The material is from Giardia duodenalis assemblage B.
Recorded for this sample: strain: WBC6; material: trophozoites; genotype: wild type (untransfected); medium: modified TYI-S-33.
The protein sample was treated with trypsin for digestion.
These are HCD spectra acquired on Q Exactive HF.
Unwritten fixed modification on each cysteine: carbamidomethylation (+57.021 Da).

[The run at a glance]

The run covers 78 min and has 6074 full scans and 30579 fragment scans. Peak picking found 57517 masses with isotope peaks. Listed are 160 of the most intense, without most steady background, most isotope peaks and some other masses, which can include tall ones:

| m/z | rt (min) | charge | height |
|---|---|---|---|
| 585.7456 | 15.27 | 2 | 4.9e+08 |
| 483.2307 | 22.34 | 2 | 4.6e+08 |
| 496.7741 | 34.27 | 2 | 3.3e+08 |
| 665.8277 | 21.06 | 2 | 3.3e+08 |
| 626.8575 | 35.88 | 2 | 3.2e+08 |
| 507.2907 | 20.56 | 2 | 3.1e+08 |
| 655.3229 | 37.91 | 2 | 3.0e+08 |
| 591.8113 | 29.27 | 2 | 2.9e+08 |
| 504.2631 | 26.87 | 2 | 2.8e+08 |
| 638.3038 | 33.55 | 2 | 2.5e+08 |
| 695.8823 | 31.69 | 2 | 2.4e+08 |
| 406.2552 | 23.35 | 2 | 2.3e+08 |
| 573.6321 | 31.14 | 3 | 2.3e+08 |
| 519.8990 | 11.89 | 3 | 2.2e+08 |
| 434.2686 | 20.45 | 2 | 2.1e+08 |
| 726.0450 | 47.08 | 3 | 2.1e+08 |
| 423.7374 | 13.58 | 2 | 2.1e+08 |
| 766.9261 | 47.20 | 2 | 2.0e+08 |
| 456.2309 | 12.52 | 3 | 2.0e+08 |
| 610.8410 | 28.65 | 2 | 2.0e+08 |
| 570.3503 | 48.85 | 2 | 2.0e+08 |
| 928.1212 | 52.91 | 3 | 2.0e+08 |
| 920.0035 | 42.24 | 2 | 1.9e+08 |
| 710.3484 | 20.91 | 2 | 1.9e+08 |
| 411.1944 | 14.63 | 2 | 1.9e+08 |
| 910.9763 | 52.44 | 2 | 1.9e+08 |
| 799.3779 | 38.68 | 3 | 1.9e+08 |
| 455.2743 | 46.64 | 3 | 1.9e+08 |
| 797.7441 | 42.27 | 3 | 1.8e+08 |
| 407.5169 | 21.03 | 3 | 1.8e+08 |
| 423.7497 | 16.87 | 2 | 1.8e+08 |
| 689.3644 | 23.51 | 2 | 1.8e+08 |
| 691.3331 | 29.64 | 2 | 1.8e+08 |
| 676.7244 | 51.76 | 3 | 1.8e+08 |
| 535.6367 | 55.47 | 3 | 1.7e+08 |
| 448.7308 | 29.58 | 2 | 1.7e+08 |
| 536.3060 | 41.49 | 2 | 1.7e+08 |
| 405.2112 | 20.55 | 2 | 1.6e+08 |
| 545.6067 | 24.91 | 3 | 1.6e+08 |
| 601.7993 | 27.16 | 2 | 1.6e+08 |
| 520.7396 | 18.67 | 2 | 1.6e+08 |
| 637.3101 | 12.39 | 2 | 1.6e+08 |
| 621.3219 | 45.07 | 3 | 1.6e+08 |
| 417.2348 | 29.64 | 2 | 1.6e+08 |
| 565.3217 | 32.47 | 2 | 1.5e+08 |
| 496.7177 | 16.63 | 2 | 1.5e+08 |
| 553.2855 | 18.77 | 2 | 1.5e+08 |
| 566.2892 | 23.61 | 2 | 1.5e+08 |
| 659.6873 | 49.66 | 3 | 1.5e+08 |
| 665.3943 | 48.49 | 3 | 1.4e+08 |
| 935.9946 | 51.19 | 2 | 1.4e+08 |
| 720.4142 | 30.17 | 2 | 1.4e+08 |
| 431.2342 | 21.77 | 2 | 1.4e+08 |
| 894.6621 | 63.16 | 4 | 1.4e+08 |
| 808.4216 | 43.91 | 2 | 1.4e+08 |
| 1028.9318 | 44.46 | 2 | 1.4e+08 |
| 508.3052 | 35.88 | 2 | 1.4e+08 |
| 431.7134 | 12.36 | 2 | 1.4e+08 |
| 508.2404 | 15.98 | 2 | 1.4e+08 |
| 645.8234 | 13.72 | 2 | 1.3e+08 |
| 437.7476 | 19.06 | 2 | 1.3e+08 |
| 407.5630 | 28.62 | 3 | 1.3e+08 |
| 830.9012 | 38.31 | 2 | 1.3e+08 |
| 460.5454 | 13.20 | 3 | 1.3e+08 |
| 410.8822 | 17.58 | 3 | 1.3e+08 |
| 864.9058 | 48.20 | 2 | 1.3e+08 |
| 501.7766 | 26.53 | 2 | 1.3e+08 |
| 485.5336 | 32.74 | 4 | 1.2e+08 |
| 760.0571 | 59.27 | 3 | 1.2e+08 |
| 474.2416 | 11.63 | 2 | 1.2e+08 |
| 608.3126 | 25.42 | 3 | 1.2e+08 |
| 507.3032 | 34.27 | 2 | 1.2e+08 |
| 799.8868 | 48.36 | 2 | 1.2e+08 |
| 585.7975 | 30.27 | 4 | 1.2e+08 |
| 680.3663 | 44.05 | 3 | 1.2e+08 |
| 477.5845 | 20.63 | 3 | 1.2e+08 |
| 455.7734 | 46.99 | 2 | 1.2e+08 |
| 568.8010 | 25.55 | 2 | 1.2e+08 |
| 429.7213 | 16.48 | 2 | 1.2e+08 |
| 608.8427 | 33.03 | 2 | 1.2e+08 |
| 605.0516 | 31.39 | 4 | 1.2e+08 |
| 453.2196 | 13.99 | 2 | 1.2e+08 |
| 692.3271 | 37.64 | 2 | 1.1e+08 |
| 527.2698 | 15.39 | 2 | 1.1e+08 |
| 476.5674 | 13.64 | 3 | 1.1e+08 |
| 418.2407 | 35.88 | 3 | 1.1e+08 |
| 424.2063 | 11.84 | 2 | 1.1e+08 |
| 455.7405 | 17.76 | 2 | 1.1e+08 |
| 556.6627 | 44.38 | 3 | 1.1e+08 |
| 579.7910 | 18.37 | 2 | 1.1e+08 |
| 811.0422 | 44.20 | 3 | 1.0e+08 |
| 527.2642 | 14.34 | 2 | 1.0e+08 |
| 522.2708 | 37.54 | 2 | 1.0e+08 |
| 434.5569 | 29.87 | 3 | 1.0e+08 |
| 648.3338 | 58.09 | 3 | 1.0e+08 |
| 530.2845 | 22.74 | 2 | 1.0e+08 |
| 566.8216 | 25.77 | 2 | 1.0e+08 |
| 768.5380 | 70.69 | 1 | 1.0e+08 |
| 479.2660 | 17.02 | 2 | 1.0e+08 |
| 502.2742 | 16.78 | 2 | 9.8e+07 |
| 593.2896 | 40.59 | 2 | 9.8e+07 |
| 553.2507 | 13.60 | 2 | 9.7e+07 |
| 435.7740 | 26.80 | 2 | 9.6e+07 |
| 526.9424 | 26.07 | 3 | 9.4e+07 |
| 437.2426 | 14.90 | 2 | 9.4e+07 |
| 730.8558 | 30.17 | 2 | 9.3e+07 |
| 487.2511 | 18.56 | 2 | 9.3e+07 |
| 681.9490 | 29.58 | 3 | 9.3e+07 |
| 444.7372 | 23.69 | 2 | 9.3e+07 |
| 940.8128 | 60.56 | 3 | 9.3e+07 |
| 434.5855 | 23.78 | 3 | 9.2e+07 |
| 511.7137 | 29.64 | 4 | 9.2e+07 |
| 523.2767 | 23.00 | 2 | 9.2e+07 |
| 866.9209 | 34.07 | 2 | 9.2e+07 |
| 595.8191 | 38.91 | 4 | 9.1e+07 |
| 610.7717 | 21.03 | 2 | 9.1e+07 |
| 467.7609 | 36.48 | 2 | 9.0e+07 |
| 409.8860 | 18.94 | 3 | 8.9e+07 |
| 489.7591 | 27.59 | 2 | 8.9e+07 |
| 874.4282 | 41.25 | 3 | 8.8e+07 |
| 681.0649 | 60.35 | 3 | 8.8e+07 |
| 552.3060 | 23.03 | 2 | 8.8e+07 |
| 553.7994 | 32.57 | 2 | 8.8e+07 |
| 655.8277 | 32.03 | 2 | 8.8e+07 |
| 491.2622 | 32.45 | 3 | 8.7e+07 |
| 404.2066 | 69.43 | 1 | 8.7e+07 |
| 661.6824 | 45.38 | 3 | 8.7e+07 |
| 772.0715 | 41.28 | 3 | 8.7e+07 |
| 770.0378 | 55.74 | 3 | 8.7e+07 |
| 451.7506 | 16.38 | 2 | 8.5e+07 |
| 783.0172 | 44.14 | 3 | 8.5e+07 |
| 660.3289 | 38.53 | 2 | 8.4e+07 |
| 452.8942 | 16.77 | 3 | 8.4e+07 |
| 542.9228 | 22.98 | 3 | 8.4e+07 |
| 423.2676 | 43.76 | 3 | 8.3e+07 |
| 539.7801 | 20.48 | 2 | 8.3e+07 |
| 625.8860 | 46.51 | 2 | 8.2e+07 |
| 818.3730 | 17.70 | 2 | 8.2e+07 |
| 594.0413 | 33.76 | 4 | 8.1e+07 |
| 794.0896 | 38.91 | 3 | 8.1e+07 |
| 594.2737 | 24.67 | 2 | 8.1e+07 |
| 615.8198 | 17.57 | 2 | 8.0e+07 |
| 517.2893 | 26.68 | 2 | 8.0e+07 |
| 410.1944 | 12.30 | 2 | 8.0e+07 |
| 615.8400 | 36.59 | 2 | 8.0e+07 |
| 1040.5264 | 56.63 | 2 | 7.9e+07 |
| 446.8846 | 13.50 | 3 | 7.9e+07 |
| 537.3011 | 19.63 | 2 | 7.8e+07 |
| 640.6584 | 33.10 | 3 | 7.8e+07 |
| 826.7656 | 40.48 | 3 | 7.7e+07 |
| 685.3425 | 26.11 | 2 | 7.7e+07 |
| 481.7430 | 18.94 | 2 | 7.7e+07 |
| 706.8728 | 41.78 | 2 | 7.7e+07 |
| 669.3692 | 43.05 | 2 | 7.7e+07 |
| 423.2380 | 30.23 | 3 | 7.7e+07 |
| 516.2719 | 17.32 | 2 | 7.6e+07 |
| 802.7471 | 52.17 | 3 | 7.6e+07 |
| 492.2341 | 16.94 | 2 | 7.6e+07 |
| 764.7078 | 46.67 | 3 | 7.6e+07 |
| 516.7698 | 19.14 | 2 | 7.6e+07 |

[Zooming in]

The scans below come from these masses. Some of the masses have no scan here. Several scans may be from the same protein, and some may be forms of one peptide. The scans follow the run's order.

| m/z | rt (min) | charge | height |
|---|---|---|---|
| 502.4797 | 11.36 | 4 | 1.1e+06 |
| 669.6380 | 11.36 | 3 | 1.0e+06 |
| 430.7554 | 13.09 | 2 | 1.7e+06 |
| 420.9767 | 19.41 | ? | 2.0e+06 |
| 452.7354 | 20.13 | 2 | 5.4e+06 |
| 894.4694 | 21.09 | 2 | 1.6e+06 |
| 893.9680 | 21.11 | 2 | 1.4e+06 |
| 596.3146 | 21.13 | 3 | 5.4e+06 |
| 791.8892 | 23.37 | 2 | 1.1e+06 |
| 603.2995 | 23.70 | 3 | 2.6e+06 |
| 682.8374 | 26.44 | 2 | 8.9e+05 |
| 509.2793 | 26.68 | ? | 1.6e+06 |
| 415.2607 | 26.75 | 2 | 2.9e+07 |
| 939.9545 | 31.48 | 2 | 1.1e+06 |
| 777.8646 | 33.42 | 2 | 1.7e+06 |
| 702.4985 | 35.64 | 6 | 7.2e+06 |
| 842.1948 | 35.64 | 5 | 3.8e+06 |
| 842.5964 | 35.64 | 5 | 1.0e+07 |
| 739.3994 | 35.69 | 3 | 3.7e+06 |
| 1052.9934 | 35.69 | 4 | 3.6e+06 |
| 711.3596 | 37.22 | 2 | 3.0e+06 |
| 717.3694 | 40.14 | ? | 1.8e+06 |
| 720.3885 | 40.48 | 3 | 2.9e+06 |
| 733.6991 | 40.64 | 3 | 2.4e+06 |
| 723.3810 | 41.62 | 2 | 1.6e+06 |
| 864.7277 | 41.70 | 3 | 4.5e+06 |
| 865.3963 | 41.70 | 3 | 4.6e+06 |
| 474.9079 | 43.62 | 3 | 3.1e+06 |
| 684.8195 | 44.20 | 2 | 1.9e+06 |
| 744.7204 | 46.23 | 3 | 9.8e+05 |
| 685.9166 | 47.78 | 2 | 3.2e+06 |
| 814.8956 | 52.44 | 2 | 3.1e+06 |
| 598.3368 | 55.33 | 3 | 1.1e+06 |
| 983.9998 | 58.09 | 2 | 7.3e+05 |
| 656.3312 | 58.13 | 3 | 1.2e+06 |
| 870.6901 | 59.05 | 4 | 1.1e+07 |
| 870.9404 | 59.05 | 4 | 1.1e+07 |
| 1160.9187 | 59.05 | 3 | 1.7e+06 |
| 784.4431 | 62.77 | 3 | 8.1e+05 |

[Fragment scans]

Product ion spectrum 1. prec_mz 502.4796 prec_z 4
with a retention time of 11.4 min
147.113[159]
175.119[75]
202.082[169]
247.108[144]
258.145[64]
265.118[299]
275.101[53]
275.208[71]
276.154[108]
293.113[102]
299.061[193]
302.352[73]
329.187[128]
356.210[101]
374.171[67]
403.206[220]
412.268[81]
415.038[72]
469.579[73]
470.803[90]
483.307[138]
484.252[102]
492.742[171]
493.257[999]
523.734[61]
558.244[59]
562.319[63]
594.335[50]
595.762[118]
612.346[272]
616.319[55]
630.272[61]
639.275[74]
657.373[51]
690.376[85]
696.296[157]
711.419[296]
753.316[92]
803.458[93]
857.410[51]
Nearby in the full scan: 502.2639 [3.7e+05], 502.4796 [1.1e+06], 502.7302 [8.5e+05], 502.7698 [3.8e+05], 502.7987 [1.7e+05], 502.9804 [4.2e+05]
First choice: RSDRNEGSGSSGSNNVNNR (probable)
Fragment assignments:
mz,ion
403.206,y3
696.296,b14++
595.762,b12++
753.316,b15++
175.119,y1
639.275,b13++
630.272,b13-H2O++
523.734,b10++
558.244,b11-H2O++
616.319,y5

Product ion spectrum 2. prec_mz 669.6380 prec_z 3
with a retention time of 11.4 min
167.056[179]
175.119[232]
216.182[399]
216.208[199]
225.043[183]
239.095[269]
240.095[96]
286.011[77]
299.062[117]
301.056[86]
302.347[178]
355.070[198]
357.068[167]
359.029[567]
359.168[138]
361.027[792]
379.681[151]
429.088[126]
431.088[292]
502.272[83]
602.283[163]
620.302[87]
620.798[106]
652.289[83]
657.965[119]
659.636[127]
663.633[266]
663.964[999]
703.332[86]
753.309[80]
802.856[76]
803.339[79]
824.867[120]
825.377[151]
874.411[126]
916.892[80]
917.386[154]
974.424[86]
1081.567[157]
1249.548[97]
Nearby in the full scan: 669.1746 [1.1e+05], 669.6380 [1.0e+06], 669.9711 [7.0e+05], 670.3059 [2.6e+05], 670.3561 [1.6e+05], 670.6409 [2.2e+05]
First choice: RSDRNEGSGSSGSNNVNNR (probable)
Fragment assignments:
mz,ion
663.964,prec-NH3+++
663.633,prec-H2O+++
175.119,y1
917.386,y18-NH3++
379.681,b6++
359.168,b3
874.411,y8
824.867,y16++
1249.548,y13
502.272,y4
753.309,b15++
916.892,b18++
802.856,b16++

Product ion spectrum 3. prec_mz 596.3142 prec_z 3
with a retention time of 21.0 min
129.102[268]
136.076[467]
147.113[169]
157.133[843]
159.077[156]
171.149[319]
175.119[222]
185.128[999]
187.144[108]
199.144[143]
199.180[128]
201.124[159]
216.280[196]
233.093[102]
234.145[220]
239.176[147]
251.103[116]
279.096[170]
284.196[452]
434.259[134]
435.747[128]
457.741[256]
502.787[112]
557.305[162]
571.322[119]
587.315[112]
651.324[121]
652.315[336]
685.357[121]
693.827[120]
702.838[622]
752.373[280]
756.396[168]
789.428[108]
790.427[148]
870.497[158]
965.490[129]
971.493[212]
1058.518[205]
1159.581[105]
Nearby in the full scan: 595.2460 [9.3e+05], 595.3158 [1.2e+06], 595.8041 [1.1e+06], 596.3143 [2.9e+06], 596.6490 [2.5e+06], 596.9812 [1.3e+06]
First choice: ALVVTGSTSSQANHSLSK (confident)
Fragment assignments:
mz,ion
185.128,b2
157.133,a2
702.838,y14++
284.196,b3
652.315,y13++
171.149,VV-CO internal
752.373,y15++
129.102,y1-H2O
234.145,y2
971.493,y9
1058.518,y10
147.113,y1
756.396,y7
201.124,VT internal
159.077,TG internal
199.144,VV internal
434.259,y4
685.357,y6
693.827,y14-H2O++
571.322,y5
1159.581,y11

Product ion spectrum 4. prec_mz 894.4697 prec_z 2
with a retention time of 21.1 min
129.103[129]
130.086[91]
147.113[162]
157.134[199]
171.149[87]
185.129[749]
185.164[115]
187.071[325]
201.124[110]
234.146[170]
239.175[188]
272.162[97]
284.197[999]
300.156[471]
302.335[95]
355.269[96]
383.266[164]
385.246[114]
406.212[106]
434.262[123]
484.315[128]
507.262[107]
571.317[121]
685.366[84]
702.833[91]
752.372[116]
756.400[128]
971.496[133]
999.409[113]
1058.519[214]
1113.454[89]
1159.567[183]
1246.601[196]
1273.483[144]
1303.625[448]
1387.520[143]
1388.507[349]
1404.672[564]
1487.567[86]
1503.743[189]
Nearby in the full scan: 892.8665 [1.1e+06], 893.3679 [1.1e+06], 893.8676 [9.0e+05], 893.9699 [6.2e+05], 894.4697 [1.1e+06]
First choice: ALVVTGSTSSQANHSLSK selected as M+1 (confident)
Fragment assignments:
mz,ion
284.197,b3
185.129,b2
1404.672,y14
1303.625,y13
1058.519,y10
157.134,a2
1246.601,y12
1503.743,y15
1159.567,y11
234.146,y2
383.266,b4
147.113,y1
971.496,y9
129.103,y1-H2O
756.400,y7
484.315,b5
434.262,y4
571.317,y5
752.372,y15++
201.124,VT internal
355.269,a4
702.833,y14++
130.086,y1-NH3
685.366,y6

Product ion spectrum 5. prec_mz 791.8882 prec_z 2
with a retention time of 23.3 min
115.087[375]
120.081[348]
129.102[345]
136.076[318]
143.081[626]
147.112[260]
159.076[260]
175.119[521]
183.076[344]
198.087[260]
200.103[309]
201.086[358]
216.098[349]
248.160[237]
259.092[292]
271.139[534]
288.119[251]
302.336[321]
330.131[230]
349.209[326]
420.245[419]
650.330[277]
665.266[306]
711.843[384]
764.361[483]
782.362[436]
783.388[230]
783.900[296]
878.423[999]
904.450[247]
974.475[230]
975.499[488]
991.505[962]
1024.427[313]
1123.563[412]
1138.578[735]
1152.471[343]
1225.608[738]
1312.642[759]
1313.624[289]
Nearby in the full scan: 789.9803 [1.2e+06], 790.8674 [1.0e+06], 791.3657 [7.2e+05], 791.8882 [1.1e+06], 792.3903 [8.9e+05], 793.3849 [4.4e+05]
First choice: AAQSSFINNTEATTK (confident)
Fragment assignments:
mz,ion
878.423,y8
991.505,y9
1312.642,y12
1225.608,y11
1138.578,y10
143.081,b2
271.139,b3
420.245,y4
711.843,y13-H2O++
115.087,a2
201.086,EA internal
216.098,QS internal
120.081,immonium F
129.102,y1-H2O
183.076,EA-H2O internal
349.209,y3
200.103,AQ internal
650.330,y6
198.087,QS-H2O internal
147.112,y1
248.160,y2
783.388,prec-NH3++
974.475,y9-NH3

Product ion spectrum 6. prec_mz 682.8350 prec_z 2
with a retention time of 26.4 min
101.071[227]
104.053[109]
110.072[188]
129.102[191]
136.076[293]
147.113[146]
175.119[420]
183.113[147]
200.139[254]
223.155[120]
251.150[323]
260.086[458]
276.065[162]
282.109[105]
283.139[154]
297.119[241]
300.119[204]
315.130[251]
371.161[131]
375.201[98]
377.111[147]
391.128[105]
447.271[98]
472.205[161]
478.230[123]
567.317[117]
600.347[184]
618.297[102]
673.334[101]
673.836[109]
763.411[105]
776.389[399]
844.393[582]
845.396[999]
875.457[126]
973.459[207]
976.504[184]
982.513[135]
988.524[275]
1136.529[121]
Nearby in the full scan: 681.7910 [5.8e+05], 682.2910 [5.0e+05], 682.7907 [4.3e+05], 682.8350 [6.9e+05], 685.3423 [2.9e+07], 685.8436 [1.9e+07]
First choice: (+42.01)-SSTATVGNSLTER (probable)
Fragment assignments:
mz,ion
175.119,y1
776.389,y7
300.119,b3-H2O
976.504,y9
472.205,b5-H2O
371.161,b4-H2O
875.457,y8
673.836,prec-H2O++
Likely also present: SDGMQPEGWAER [z=2] - b3 260.086, y3 375.201, b4 391.128, y5 618.297, y7 844.393

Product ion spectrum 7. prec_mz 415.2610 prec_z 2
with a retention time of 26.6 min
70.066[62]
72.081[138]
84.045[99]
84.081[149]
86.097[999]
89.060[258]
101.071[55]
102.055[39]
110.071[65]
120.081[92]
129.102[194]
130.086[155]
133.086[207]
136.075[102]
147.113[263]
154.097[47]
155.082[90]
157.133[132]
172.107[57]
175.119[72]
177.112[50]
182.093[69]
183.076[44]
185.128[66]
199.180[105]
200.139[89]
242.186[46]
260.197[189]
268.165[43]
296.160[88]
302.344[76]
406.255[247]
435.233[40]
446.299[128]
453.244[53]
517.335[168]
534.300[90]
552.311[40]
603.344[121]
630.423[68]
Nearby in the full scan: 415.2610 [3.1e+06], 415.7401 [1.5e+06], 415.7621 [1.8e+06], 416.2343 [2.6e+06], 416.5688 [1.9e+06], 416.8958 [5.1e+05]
First choice: QALASVLK (confident)
Fragment assignments:
mz,ion
86.097,immonium L/I
147.113,y1
406.255,prec-H2O++
129.102,y1-H2O
260.197,y2
517.335,y5
130.086,y1-NH3
84.081,immonium K-NH3
72.081,immonium V
157.133,AL-CO internal
446.299,y4
84.045,immonium Q-NH3
296.160,b3-NH3
182.093,b2-H2O
630.423,y6
185.128,AL internal
172.107,a2
101.071,a1
453.244,b5-H2O
242.186,y2-H2O
183.076,b2-NH3
552.311,b6-H2O

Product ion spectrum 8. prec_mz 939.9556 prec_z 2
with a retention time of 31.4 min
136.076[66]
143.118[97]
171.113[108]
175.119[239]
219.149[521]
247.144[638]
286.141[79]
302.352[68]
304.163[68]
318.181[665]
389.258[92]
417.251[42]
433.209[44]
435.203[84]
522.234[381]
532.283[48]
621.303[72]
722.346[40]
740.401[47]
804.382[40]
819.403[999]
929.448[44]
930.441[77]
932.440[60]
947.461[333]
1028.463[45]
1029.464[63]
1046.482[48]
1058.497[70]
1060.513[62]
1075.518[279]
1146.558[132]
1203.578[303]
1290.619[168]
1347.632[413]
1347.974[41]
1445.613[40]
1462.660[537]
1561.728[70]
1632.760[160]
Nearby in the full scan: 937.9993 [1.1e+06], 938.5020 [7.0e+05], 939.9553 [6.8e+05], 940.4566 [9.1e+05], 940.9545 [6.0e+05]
First choice: FVAVDGSGAQQPTVSMER (confident)
Fragment assignments:
mz,ion
819.403,y7
318.181,b3
247.144,b2
1462.660,y14
219.149,a2
1347.632,y13
522.234,y4
947.461,y8
1203.578,y11
1075.518,y9
175.119,y1
1290.619,y12
1632.760,y16
1146.558,y10
171.113,VA internal
143.118,VA-CO internal
389.258,a4
435.203,y3
286.141,AVD internal
930.441,y8-NH3
621.303,y5
1058.497,y9-NH3
1561.728,y15
304.163,y2
1060.513,b11
932.440,b10
929.448,y8-H2O
417.251,b4
804.382,b9
722.346,y6

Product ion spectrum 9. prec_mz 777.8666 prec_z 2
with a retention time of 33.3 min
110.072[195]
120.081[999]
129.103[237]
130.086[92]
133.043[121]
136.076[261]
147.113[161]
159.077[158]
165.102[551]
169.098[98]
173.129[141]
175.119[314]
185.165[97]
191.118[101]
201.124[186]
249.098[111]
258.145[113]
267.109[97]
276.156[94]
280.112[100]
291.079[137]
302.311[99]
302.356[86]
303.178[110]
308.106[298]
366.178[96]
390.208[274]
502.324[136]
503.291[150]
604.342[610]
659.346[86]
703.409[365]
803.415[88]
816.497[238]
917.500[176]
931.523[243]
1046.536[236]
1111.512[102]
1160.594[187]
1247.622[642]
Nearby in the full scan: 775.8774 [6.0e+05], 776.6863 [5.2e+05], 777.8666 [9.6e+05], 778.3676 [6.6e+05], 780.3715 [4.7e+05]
First choice: FCSNDDLVTLSQR (confident)
Fragment assignments:
mz,ion
120.081,immonium F
1247.622,y11
604.342,y5
703.409,y6
175.119,y1
308.106,b2
390.208,y3
931.523,y8
816.497,y7
1046.536,y9
1160.594,y10
201.124,VT internal
503.291,y4
173.129,VT-CO internal
133.043,immonium C(cam)
303.178,y2
280.112,a2

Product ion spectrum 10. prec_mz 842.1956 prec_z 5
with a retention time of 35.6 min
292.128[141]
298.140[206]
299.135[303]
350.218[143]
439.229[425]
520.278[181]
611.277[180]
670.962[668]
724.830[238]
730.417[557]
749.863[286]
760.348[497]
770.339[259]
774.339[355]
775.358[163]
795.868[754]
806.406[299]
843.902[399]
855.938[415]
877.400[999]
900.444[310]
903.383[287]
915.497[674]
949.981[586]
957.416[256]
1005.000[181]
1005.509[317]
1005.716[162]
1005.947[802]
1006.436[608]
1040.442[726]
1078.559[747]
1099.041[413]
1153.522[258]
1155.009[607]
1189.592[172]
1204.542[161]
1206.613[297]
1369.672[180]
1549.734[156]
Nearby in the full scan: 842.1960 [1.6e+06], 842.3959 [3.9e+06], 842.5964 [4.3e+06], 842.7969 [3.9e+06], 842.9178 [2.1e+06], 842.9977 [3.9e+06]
First choice: STGPVDAYHSHINAVHIVPSNPCYAATGHIHEYGDYTR (probable)
Fragment assignments:
mz,ion
877.400,y15++
1005.947,y17++
795.868,y14++
1040.442,y8
670.962,y17+++
1155.009,y20++
949.981,b18++
760.348,y13++
439.229,y3
1099.041,b21++
843.902,b16++
774.339,y6
900.444,b17++
299.135,PSN internal
903.383,y7
770.339,y20+++
1153.522,y9
957.416,y16++
724.830,y12++
611.277,y5
1204.542,y21++
1549.734,b15
350.218,VHI internal
Likely also present: VSEYQYGQPIMIEK [z=2] - y4 520.278, y6 730.417, y8 915.497, y9 1078.559, y10 1206.613, y11 1369.672

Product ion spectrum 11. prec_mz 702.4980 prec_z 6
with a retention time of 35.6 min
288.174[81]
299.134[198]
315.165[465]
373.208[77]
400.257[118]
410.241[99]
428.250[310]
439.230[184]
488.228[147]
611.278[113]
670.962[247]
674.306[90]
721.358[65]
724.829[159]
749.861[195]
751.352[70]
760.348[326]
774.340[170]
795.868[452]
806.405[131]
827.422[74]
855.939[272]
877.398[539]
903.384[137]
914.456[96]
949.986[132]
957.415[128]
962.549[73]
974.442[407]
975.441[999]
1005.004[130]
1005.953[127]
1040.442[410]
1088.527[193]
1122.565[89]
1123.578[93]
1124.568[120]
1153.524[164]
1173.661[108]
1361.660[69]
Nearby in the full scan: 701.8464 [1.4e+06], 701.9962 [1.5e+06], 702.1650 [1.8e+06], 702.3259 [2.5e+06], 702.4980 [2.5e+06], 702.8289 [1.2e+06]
First choice: STGPVDAYHSHINAVHIVPSNPCYAATGHIHEYGDYTR selected as M+3 (likely); or STGPVDAYHSHINAVHIVPSN(+0.98)PCYAATGHIHEYGDYTR selected as M+2 (unlikely)
A deamidated peptide is hard to tell from a heavier isotope of the unmodified one.
Fragment assignments (top candidate):
mz,ion
877.398,y15++
795.868,y14++
1040.442,y8
760.348,y13++
670.962,y17+++
299.134,PSN internal
439.230,y3
774.340,y6
1153.524,y9
724.829,y12++
903.384,y7
949.986,b18++
957.415,y16++
611.278,y5
674.306,y11++

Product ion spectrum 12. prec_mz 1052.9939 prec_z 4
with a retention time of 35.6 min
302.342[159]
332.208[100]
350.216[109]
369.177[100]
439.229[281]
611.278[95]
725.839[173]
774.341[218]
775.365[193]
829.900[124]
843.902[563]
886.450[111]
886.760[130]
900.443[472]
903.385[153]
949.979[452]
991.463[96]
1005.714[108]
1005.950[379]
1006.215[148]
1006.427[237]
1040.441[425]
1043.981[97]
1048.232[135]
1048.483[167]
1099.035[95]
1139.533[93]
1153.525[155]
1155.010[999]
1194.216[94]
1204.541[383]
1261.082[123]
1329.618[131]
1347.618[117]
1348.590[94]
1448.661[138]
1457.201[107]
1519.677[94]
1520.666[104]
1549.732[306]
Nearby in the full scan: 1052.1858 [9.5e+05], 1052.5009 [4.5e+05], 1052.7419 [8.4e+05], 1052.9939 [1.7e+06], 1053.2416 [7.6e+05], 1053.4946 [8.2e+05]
First choice: STGPVDAYHSHINAVHIVPSNPCYAATGHIHEYGDYTR selected as M+2 (probable)
Fragment assignments:
mz,ion
1155.010,y20++
843.902,b16++
900.443,b17++
949.979,b18++
1040.441,y8
1204.541,y21++
1005.950,y17++
1549.732,b15
439.229,y3
774.341,y6
775.365,b15++
725.839,b14++
1048.483,prec-NH3++++ isotope
1153.525,y9
903.385,y7
1448.661,y12
1048.232,prec-NH3++++
1329.618,y23++
1261.082,y22++
1347.618,y11
350.216,VHI internal
369.177,GPVD internal
611.278,y5
1099.035,b21++
1519.677,y13
1139.533,y30+++

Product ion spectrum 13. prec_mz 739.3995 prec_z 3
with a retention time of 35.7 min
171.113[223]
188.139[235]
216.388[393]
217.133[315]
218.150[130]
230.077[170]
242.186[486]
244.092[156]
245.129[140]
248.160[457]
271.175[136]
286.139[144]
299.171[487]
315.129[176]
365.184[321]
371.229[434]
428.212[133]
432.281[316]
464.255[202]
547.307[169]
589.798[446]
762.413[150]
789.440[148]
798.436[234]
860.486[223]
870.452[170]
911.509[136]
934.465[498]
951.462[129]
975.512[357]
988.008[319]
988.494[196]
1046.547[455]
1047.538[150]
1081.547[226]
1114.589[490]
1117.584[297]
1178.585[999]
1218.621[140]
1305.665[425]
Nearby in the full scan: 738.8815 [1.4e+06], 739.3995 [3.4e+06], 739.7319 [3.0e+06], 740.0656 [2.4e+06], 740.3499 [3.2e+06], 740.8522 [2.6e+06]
First choice: LKELNEALSTAADANKDALTK (confident)
Fragment assignments:
mz,ion
242.186,b2
248.160,y2
1046.547,y10
371.229,b3
1305.665,y13
975.512,y9
988.008,y19++
432.281,y4
1117.584,y11
798.436,b7
860.486,y8
315.129,NEA internal
547.307,y5
244.092,NE internal
789.440,y7
1218.621,y12
428.212,LNEA internal

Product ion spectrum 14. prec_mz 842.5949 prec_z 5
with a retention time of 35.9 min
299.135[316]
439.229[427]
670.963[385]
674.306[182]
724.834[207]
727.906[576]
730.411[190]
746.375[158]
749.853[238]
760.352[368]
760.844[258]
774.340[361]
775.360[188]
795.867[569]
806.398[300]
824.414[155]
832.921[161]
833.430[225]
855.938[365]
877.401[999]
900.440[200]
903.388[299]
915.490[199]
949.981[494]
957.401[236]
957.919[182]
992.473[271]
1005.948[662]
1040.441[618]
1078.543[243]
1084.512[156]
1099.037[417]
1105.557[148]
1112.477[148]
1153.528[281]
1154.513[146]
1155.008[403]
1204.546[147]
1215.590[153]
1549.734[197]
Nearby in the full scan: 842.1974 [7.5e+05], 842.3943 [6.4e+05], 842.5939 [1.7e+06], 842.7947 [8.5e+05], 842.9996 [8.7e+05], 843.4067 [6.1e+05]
First choice: STGPVDAYHSHINAVHIVPSNPCYAATGHIHEYGDYTR selected as M+2 (probable)
Fragment assignments:
mz,ion
877.401,y15++
1005.948,y17++
1040.441,y8
795.867,y14++
949.981,b18++
439.229,y3
1099.037,b21++
1155.008,y20++
670.963,y17+++
760.352,y13++
774.340,y6
299.135,PSN internal
903.388,y7
1153.528,y9
957.401,y16++
724.834,y12++
900.440,b17++
1549.734,b15
775.360,b15++
674.306,y11++
1204.546,y21++

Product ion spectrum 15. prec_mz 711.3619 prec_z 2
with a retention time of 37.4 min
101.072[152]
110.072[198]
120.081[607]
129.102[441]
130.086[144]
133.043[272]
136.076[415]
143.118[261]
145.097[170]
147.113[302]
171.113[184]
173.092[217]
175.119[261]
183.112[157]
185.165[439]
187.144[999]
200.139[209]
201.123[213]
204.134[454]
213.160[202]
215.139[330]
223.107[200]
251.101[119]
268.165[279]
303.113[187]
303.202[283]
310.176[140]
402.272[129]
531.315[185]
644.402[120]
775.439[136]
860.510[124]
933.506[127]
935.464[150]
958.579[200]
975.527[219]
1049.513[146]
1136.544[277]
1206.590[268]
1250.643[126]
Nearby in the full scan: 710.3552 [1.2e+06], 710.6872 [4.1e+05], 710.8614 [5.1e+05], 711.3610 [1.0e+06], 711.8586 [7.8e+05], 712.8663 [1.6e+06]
First choice: ATLSNCMIEVVGK (confident)
Fragment assignments:
mz,ion
204.134,y2
129.102,y1-H2O
147.113,y1
303.202,y3
268.165,b3-H2O
1136.544,y10
133.043,immonium C(cam)
173.092,b2
531.315,y5
145.097,a2
935.464,y8
1049.513,y9
130.086,y1-NH3
775.439,y7
402.272,y4
644.402,y6

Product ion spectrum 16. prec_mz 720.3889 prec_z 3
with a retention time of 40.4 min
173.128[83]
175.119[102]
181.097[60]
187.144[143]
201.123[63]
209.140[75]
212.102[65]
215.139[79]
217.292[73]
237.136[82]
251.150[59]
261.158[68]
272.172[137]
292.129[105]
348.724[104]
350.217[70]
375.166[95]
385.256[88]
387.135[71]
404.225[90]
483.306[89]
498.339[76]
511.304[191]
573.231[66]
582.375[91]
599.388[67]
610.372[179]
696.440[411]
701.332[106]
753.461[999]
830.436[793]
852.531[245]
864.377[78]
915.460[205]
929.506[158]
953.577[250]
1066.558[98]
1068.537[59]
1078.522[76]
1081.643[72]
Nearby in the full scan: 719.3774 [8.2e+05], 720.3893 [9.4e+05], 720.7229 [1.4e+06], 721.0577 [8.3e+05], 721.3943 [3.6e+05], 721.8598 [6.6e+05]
First choice: TLKPECSVYQTVGPTLLPR (confident)
Fragment assignments:
mz,ion
753.461,y7
696.440,y6
953.577,y9
852.531,y8
915.460,b8
187.144,a2
272.172,y2
292.129,YQ internal
348.724,y6++
175.119,y1
385.256,y3
173.128,TV-CO internal
215.139,b2
498.339,y4
1078.522,b9
1081.643,y10
387.135,PEC internal
599.388,y5
573.231,PECSV internal
201.123,TV internal

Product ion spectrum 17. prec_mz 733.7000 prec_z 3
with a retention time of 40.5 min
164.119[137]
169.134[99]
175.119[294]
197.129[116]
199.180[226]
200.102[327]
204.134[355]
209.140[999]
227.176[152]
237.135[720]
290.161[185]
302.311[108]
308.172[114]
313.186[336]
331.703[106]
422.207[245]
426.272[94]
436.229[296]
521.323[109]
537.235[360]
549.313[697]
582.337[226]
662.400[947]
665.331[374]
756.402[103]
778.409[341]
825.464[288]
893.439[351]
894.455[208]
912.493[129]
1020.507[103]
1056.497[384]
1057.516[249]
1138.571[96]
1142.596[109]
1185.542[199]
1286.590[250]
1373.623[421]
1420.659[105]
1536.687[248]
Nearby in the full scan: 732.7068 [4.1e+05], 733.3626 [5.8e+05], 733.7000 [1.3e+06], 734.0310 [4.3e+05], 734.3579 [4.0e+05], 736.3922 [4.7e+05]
First choice: HVAQLLYSTEYDIKDSMGK selected as M+1 (confident)
Fragment assignments:
mz,ion
209.140,a2
662.400,b6
237.135,b2
549.313,b5
1373.623,y12
1056.497,y9
665.331,y6
537.235,y5
204.134,y2
893.439,y8
778.409,y7
313.186,AQL internal
200.102,AQ internal
436.229,b4
825.464,b7
1286.590,y11
1536.687,y13
422.207,y4
199.180,LL-CO internal
1185.542,y10
290.161,b3-H2O
227.176,LL internal
912.493,b8
308.172,b3
521.323,a5
331.703,b6++
1420.659,b12
426.272,AQLL internal

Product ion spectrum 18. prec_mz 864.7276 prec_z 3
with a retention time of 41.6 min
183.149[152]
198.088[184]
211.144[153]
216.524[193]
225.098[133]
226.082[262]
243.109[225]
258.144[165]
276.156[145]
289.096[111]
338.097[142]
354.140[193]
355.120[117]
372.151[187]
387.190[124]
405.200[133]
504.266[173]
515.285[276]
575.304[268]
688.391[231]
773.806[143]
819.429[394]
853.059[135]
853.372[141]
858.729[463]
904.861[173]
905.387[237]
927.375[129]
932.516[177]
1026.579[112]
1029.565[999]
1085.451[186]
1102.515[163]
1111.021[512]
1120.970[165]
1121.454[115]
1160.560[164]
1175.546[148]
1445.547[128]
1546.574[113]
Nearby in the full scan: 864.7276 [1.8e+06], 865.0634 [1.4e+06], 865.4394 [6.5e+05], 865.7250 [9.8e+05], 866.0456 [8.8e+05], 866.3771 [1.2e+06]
First choice: QNEPFDRDCEGNTPLMLAVEEK (probable)
Fragment assignments:
mz,ion
1029.565,y9
1111.021,y19++
858.729,prec-H2O+++
819.429,y7
515.285,y9++
575.304,y5
226.082,b2-NH3
688.391,y6
243.109,b2
354.140,b3-H2O
372.151,b3
932.516,y8
504.266,y4
258.144,y2-H2O
1102.515,y19-NH3++
211.144,PL internal
183.149,PL-CO internal
1175.546,y20++
276.156,y2
773.806,b13-NH3++
225.098,b2-H2O
405.200,y3
1445.547,b12-NH3
387.190,y3-H2O
355.120,b3-NH3
1546.574,b13-NH3

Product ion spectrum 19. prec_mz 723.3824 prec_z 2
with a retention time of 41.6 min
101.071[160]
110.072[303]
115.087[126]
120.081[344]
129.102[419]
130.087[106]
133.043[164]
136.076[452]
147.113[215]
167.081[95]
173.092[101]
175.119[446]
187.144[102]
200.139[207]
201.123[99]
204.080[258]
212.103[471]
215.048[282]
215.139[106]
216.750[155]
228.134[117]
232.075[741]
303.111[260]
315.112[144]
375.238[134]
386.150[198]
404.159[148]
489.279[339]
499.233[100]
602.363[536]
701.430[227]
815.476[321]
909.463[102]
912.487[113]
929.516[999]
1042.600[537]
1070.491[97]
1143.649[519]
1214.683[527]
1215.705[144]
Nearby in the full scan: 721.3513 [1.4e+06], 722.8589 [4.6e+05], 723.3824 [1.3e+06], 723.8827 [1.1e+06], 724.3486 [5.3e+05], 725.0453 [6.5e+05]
First choice: ACATLNNVINSIR (confident)
Fragment assignments:
mz,ion
929.516,y8
232.075,b2
1042.600,y9
602.363,y5
1214.683,y11
1143.649,y10
175.119,y1
489.279,y4
815.476,y7
303.111,b3
204.080,a2
701.430,y6
200.139,LN-CO internal
386.150,b4-H2O
133.043,immonium C(cam)
404.159,b4
375.238,y3
228.134,LN internal
912.487,y8-NH3
215.139,TL internal
187.144,TL-CO internal
173.092,AT internal
499.233,b5-H2O
201.123,SI internal

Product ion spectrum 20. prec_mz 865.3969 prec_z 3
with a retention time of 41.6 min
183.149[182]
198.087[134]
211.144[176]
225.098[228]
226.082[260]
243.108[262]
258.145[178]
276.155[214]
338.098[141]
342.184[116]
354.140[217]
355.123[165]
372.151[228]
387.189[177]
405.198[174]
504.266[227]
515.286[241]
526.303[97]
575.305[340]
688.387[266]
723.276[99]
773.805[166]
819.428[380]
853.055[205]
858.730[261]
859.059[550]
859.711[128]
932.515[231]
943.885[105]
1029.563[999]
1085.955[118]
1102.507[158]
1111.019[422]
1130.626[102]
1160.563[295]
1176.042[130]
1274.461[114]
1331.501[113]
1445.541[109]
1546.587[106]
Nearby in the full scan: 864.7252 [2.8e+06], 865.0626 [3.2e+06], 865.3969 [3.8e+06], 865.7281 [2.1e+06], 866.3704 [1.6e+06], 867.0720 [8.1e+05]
First choice: QNEPFDRDCEGNTPLMLAVEEK selected as M+2 (confident)
Fragment assignments:
mz,ion
1029.563,y9
859.059,prec-NH3+++
1111.019,y19++
819.428,y7
575.305,y5
688.387,y6
243.108,b2
858.730,prec-H2O+++
226.082,b2-NH3
515.286,y9++
932.515,y8
225.098,b2-H2O
372.151,b3
504.266,y4
354.140,b3-H2O
276.155,y2
183.149,PL-CO internal
258.145,y2-H2O
387.189,y3-H2O
211.144,PL internal
405.198,y3
355.123,b3-NH3
1102.507,y19-NH3++
342.184,PLM internal
1331.501,b11-NH3
1445.541,b12-NH3
1546.587,b13-NH3
943.885,b16-H2O++
723.276,b12-NH3++
526.303,PLMLA internal

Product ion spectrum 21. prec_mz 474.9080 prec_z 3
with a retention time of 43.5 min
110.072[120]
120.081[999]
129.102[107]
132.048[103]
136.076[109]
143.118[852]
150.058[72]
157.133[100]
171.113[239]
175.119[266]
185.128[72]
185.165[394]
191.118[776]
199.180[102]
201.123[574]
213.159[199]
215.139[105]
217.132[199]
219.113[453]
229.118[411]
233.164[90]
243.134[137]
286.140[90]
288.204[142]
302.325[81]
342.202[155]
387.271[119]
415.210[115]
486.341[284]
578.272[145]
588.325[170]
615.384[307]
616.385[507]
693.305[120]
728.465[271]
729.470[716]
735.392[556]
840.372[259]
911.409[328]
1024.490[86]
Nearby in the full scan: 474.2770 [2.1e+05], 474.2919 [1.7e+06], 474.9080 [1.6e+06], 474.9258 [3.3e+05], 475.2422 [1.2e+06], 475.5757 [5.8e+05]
First choice: AVDLLAFDYHMK (confident)
Fragment assignments:
mz,ion
120.081,immonium F
143.118,a2
911.409,y7
840.372,y6
171.113,b2
342.202,DLL internal
578.272,y4
693.305,y5
110.072,immonium H
415.210,y3
136.076,immonium Y
129.102,y1-H2O
286.140,b3
1024.490,y8
Likely also present: AFLEVVLR [z=2] - y1 175.119, b2 219.113, y2 288.204, y3 387.271, y4 486.341, y5 615.384, y6 728.465

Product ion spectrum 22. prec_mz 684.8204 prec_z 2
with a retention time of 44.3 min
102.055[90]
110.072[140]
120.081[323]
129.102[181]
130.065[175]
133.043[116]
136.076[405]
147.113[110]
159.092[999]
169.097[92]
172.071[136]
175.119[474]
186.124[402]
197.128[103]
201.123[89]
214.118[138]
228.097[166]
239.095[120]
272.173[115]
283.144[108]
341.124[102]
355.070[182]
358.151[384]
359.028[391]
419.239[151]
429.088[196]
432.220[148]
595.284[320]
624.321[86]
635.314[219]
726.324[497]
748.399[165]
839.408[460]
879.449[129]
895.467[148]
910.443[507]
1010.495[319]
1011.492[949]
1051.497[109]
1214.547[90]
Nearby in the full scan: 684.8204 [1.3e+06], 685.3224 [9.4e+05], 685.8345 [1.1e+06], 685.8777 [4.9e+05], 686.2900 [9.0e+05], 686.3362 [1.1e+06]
First choice: NGWTALMYAADR (confident)
Fragment assignments:
mz,ion
159.092,immonium W
1011.492,y9
910.443,y8
726.324,y6
175.119,y1
839.408,y7
136.076,immonium Y
358.151,b3
595.284,y5
432.220,y4
172.071,b2
341.124,b3-NH3

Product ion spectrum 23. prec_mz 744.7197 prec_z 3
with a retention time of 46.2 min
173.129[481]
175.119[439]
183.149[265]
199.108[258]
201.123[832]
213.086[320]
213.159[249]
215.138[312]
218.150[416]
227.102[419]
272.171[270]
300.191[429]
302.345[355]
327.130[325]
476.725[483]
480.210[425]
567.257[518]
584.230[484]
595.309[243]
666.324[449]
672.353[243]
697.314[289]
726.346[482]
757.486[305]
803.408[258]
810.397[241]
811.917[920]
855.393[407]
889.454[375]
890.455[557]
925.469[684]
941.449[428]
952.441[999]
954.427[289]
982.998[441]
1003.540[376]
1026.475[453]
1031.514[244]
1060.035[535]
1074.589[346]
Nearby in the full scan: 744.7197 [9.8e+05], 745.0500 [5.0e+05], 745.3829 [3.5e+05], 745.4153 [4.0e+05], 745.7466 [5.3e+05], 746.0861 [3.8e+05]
First choice: IGPDNISLRPIDFQVSSMSR (probable)
Fragment assignments:
mz,ion
811.917,y14++
925.469,y16++
1060.035,y19++
567.257,y5
666.324,y6
982.998,y17++
175.119,y1
941.449,y8
480.210,b5-NH3
327.130,PDN internal
803.408,y14-NH3++
1031.514,y18++

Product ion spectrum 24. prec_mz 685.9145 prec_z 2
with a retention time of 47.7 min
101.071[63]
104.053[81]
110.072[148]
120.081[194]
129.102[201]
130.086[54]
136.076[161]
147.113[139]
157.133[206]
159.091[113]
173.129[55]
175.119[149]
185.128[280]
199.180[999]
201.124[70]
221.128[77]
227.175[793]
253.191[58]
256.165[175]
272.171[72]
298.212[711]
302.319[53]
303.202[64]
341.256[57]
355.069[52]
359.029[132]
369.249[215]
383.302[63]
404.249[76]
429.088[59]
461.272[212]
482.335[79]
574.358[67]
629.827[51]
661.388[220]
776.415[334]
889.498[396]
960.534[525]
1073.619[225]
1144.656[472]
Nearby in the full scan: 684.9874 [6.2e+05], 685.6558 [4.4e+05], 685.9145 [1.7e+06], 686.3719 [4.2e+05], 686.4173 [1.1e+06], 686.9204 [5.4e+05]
First choice: LIALALDSLGTGVK (confident)
Fragment assignments:
mz,ion
199.180,a2
227.175,b2
298.212,b3
960.534,y10
1144.656,y12
889.498,y9
776.415,y8
185.128,IA internal
1073.619,y11
661.388,y7
369.249,IALA internal
461.272,y5
157.133,IA-CO internal
129.102,y1-H2O
256.165,ALA internal
147.113,y1
482.335,b5
404.249,y4
201.124,SL internal
574.358,y6
303.202,y3
173.129,SL-CO internal
130.086,y1-NH3

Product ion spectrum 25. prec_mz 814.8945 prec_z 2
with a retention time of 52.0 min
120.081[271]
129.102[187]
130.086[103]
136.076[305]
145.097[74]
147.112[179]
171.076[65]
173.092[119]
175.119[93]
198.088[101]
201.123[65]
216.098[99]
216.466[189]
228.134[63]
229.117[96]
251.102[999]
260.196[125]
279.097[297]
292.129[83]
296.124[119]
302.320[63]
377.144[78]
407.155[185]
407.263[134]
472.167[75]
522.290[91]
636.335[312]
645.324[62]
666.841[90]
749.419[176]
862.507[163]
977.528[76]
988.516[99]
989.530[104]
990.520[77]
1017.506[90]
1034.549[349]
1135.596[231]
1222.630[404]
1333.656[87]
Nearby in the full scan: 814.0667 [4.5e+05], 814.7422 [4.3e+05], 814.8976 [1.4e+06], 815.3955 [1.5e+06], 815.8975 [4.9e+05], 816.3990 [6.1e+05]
First choice: DYQSTGDLINDFLK (confident)
Fragment assignments:
mz,ion
251.102,a2
1222.630,y11
1034.549,y9
636.335,y5
136.076,immonium Y
279.097,b2
120.081,immonium F
1135.596,y10
129.102,y1-H2O
407.155,b3
147.112,y1
749.419,y6
862.507,y7
407.263,y3
260.196,y2
130.086,y1-NH3
198.088,QS-H2O internal
216.098,QS internal
229.117,DL internal
522.290,y4
666.841,y12-H2O++
1333.656,y12-NH3
292.129,YQ internal
377.144,NDF internal
977.528,y8
201.123,DL-CO internal
228.134,IN internal

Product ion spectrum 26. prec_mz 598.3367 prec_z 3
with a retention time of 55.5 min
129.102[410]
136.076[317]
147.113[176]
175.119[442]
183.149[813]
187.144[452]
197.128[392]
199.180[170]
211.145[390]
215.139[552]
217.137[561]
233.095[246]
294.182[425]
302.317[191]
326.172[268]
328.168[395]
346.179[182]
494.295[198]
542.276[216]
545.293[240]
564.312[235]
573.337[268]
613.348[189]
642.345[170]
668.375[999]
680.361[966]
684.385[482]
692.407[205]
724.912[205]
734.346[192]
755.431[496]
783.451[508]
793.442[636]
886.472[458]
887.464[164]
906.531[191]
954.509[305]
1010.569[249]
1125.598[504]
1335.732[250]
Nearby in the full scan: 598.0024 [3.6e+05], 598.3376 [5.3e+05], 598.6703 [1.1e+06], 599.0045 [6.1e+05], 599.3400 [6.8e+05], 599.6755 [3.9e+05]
First choice: TKVSEPIMILGESLFK selected as M+1 (probable)
Fragment assignments:
mz,ion
680.361,y6
793.442,y7
755.431,b7
886.472,b8
294.182,y2
129.102,y1-H2O
545.293,b5
494.295,y4
906.531,y8
147.113,y1
642.345,b6

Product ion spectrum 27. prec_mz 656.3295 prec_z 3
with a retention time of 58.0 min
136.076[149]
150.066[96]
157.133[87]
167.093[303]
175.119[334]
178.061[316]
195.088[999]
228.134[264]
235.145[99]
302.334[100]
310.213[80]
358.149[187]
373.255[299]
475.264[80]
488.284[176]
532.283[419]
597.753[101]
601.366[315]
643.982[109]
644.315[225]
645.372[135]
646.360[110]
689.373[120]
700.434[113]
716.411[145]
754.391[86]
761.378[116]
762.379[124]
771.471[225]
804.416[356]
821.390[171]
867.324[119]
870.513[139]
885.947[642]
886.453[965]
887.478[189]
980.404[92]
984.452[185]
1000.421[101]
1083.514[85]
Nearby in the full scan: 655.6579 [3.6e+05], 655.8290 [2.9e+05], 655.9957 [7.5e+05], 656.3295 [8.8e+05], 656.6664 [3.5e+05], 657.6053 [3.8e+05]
First choice: YVGWTDLICAAALGSVNR selected as M+1 (probable)
Fragment assignments:
mz,ion
532.283,y5
175.119,y1
136.076,immonium Y
716.411,y7
645.372,y6
235.145,a2
475.264,y4

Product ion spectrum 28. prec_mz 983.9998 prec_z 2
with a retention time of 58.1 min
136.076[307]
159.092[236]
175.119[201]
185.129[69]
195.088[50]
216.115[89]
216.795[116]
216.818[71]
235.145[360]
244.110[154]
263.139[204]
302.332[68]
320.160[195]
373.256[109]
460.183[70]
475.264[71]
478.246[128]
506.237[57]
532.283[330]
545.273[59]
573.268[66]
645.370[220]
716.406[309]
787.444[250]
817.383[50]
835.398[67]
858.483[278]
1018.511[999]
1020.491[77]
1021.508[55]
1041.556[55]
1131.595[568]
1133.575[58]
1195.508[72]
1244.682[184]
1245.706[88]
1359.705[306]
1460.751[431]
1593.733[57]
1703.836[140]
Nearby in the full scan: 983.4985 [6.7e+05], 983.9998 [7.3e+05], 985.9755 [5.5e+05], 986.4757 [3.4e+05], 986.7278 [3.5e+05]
First choice: YVGWTDLICAAALGSVNR selected as M+1 (confident)
Fragment assignments:
mz,ion
1018.511,y10
1131.595,y11
1460.751,y14
235.145,a2
532.283,y5
716.406,y7
136.076,immonium Y
1359.705,y13
858.483,y9
787.444,y8
159.092,immonium W
645.370,y6
263.139,b2
175.119,y1
320.160,b3
1244.682,y12
244.110,GW internal
478.246,a4
216.115,GW-CO internal
475.264,y4
460.183,GWTD internal
185.129,AL internal
835.398,b7
506.237,b4
817.383,b7-H2O

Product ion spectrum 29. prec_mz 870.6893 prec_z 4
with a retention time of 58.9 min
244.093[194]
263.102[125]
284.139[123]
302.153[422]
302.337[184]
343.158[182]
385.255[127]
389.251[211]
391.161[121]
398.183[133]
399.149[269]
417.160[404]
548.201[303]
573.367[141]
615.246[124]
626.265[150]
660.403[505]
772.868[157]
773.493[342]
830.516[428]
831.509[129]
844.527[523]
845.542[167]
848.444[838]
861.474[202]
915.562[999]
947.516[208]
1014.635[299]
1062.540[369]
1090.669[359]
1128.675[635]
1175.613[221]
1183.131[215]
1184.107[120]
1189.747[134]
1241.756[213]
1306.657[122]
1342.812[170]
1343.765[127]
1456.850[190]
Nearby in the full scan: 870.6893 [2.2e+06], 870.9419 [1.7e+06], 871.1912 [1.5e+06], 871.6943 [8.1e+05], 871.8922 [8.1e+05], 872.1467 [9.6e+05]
First choice: MAVQDFFFQPHYNNPWNTLNVAAISAINKK selected as M+1 (likely)
Fragment assignments:
mz,ion
915.562,y9
1128.675,y11
844.527,y8
660.403,y6
302.153,b3
773.493,y7
1014.635,y10
1183.131,y21++
1241.756,y12
389.251,y3
244.093,QD internal
1456.850,y14
1342.812,y13
626.265,PHYNN internal
573.367,y5
398.183,PHY internal
263.102,DF internal
284.139,b3-H2O
391.161,QDF internal

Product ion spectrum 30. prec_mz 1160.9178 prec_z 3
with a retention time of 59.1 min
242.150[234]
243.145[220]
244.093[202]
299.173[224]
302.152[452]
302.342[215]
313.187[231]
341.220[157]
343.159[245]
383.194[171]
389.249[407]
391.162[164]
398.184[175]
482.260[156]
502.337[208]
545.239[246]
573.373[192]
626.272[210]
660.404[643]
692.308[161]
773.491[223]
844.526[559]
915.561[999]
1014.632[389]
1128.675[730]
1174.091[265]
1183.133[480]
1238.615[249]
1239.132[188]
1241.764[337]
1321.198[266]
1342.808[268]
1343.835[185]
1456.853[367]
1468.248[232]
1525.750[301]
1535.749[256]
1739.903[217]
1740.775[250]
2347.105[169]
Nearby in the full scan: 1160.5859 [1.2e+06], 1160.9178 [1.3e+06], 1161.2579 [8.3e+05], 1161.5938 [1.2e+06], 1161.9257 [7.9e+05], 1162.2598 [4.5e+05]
First choice: MAVQDFFFQ(+0.98)PHYNNPWNTLNVAAISAINKK selected as M+1 (likely); or MAVQDFFFQPHYNNPWNTLNVAAISAINKK selected as M+2 (unlikely); or MAVQDFFFQPHYN(+0.98)NPWNTLNVAAISAINKK selected as M+1 (unlikely)
A deamidated peptide is hard to tell from a heavier isotope of the unmodified one.
Fragment assignments (top candidate):
mz,ion
915.561,y9
1128.675,y11
660.404,y6
844.526,y8
1183.133,y21++
302.152,b3
389.249,y3
1014.632,y10
1456.853,y14
1241.764,y12
1525.750,y26++
1342.808,y13
1321.198,y23++
545.239,b5
242.150,VAA internal
1468.248,y25++
299.173,AVQ internal
773.491,y7
243.145,NK internal
626.272,PHYNN internal
502.337,y4
244.093,QD internal
573.373,y5
1239.132,y22-NH3++
398.184,PHY internal
391.162,QDF internal
692.308,b6

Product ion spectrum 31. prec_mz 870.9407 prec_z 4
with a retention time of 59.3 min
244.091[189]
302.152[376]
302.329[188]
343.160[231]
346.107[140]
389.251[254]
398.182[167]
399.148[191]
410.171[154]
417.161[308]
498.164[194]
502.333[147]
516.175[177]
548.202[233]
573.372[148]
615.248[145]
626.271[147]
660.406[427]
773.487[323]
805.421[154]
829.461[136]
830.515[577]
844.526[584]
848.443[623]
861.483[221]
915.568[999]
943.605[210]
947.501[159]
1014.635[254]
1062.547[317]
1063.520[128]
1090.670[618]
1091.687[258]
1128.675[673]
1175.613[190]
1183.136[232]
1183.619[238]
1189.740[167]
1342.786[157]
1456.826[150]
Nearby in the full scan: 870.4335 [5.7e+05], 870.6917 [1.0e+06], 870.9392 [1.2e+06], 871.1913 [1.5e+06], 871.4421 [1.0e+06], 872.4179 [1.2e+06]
First choice: MAVQDFFFQPHYNNPWNTLNVAAISAINKK selected as M+2 (likely); or MAVQDFFFQPHYN(+0.98)NPWNTLNVAAISAINKK selected as M+1 (unlikely); or MAVQDFFFQPHYNN(+0.98)PWNTLNVAAISAINKK selected as M+1 (unlikely)
A deamidated peptide is hard to tell from a heavier isotope of the unmodified one.
Fragment assignments (top candidate):
mz,ion
915.568,y9
1128.675,y11
844.526,y8
660.406,y6
302.152,b3
773.487,y7
389.251,y3
1014.635,y10
1183.136,y21++
343.160,VQD internal
861.483,y16-H2O++
244.091,QD internal
398.182,PHY internal
1342.786,y13
410.171,DFF internal
1456.826,y14
573.372,y5
502.333,y4
626.271,PHYNN internal

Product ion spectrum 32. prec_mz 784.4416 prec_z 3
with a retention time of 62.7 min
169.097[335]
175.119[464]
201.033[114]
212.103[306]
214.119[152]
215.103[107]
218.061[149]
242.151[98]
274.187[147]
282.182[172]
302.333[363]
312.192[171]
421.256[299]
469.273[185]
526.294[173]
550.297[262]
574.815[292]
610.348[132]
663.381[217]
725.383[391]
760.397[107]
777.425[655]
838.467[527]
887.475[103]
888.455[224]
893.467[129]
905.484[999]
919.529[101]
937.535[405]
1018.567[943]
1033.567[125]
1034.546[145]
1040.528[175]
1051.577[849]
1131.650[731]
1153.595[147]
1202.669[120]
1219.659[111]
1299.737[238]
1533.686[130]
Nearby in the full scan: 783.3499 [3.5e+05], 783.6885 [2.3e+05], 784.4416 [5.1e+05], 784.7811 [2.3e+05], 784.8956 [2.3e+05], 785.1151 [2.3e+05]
First choice: TPILGQDLVNPALIQNLEFVR selected as M+1 (confident)
Fragment assignments:
mz,ion
905.484,y7
1018.567,y8
1051.577,b10
1131.650,y9
777.425,y6
838.467,b8
175.119,y1
937.535,b9
725.383,b7
169.097,PA internal
212.103,NP internal
421.256,y3
550.297,y4
1299.737,y11
888.455,y7-NH3
663.381,y5
469.273,LIQN internal
282.182,PAL internal
312.192,b3
214.119,VN internal
274.187,y2
1034.546,b10-NH3
1033.567,b10-H2O
1219.659,b12
760.397,y6-NH3
887.475,y7-H2O
919.529,b9-H2O
242.151,IQ internal

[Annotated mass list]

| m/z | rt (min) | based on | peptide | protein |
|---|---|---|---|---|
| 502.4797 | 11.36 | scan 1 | RSDRNEGSGSSGSNNVNNR | - |
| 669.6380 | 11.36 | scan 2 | RSDRNEGSGSSGSNNVNNR | - |
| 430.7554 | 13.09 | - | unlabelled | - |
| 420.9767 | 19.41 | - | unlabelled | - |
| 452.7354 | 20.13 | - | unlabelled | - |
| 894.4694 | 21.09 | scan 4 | ALVVTGSTSSQANHSLSK selected as M+1 | - |
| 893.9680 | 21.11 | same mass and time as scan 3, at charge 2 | ALVVTGSTSSQANHSLSK | - |
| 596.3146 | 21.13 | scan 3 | ALVVTGSTSSQANHSLSK | - |
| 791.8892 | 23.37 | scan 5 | AAQSSFINNTEATTK | - |
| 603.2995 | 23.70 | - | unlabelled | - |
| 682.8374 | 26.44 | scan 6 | (+42.01)-SSTATVGNSLTER | - |
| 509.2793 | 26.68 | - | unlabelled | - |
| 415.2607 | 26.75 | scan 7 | QALASVLK | - |
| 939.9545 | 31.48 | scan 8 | FVAVDGSGAQQPTVSMER | - |
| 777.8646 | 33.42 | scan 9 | FCSNDDLVTLSQR | - |
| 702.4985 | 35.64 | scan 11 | STGPVDAYHSHINAVHIVPSNPCYAATGHIHEYGDYTR selected as M+3 (uncertain) | - |
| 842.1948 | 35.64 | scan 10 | STGPVDAYHSHINAVHIVPSNPCYAATGHIHEYGDYTR | - |
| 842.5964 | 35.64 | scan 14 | STGPVDAYHSHINAVHIVPSNPCYAATGHIHEYGDYTR selected as M+2 | - |
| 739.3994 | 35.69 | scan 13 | LKELNEALSTAADANKDALTK | - |
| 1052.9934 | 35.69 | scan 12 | STGPVDAYHSHINAVHIVPSNPCYAATGHIHEYGDYTR selected as M+2 | - |
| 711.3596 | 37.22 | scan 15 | ATLSNCMIEVVGK | - |
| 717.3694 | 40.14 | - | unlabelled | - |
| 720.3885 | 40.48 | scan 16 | TLKPECSVYQTVGPTLLPR | - |
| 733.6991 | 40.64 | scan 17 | HVAQLLYSTEYDIKDSMGK selected as M+1 | - |
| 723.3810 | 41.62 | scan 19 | ACATLNNVINSIR | - |
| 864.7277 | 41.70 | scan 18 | QNEPFDRDCEGNTPLMLAVEEK | - |
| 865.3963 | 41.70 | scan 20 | QNEPFDRDCEGNTPLMLAVEEK selected as M+2 | - |
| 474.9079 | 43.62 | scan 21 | AVDLLAFDYHMK | - |
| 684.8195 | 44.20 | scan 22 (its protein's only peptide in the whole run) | NGWTALMYAADR | Protein 21.1 (A0A132NV04) (rests on one peptide) |
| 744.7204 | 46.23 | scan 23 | IGPDNISLRPIDFQVSSMSR | - |
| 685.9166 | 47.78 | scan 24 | LIALALDSLGTGVK | - |
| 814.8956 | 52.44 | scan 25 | DYQSTGDLINDFLK | - |
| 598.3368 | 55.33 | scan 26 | TKVSEPIMILGESLFK selected as M+1 | - |
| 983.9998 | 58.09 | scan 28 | YVGWTDLICAAALGSVNR selected as M+1 | - |
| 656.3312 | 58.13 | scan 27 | YVGWTDLICAAALGSVNR selected as M+1 | - |
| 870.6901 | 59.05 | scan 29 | MAVQDFFFQPHYNNPWNTLNVAAISAINKK selected as M+1 (uncertain) | - |
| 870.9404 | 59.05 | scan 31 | MAVQDFFFQPHYNNPWNTLNVAAISAINKK selected as M+2 (uncertain) | - |
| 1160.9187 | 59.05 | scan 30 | MAVQDFFFQ(+0.98)PHYNNPWNTLNVAAISAINKK selected as M+1 (uncertain) | - |
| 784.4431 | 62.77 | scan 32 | TPILGQDLVNPALIQNLEFVR selected as M+1 | - |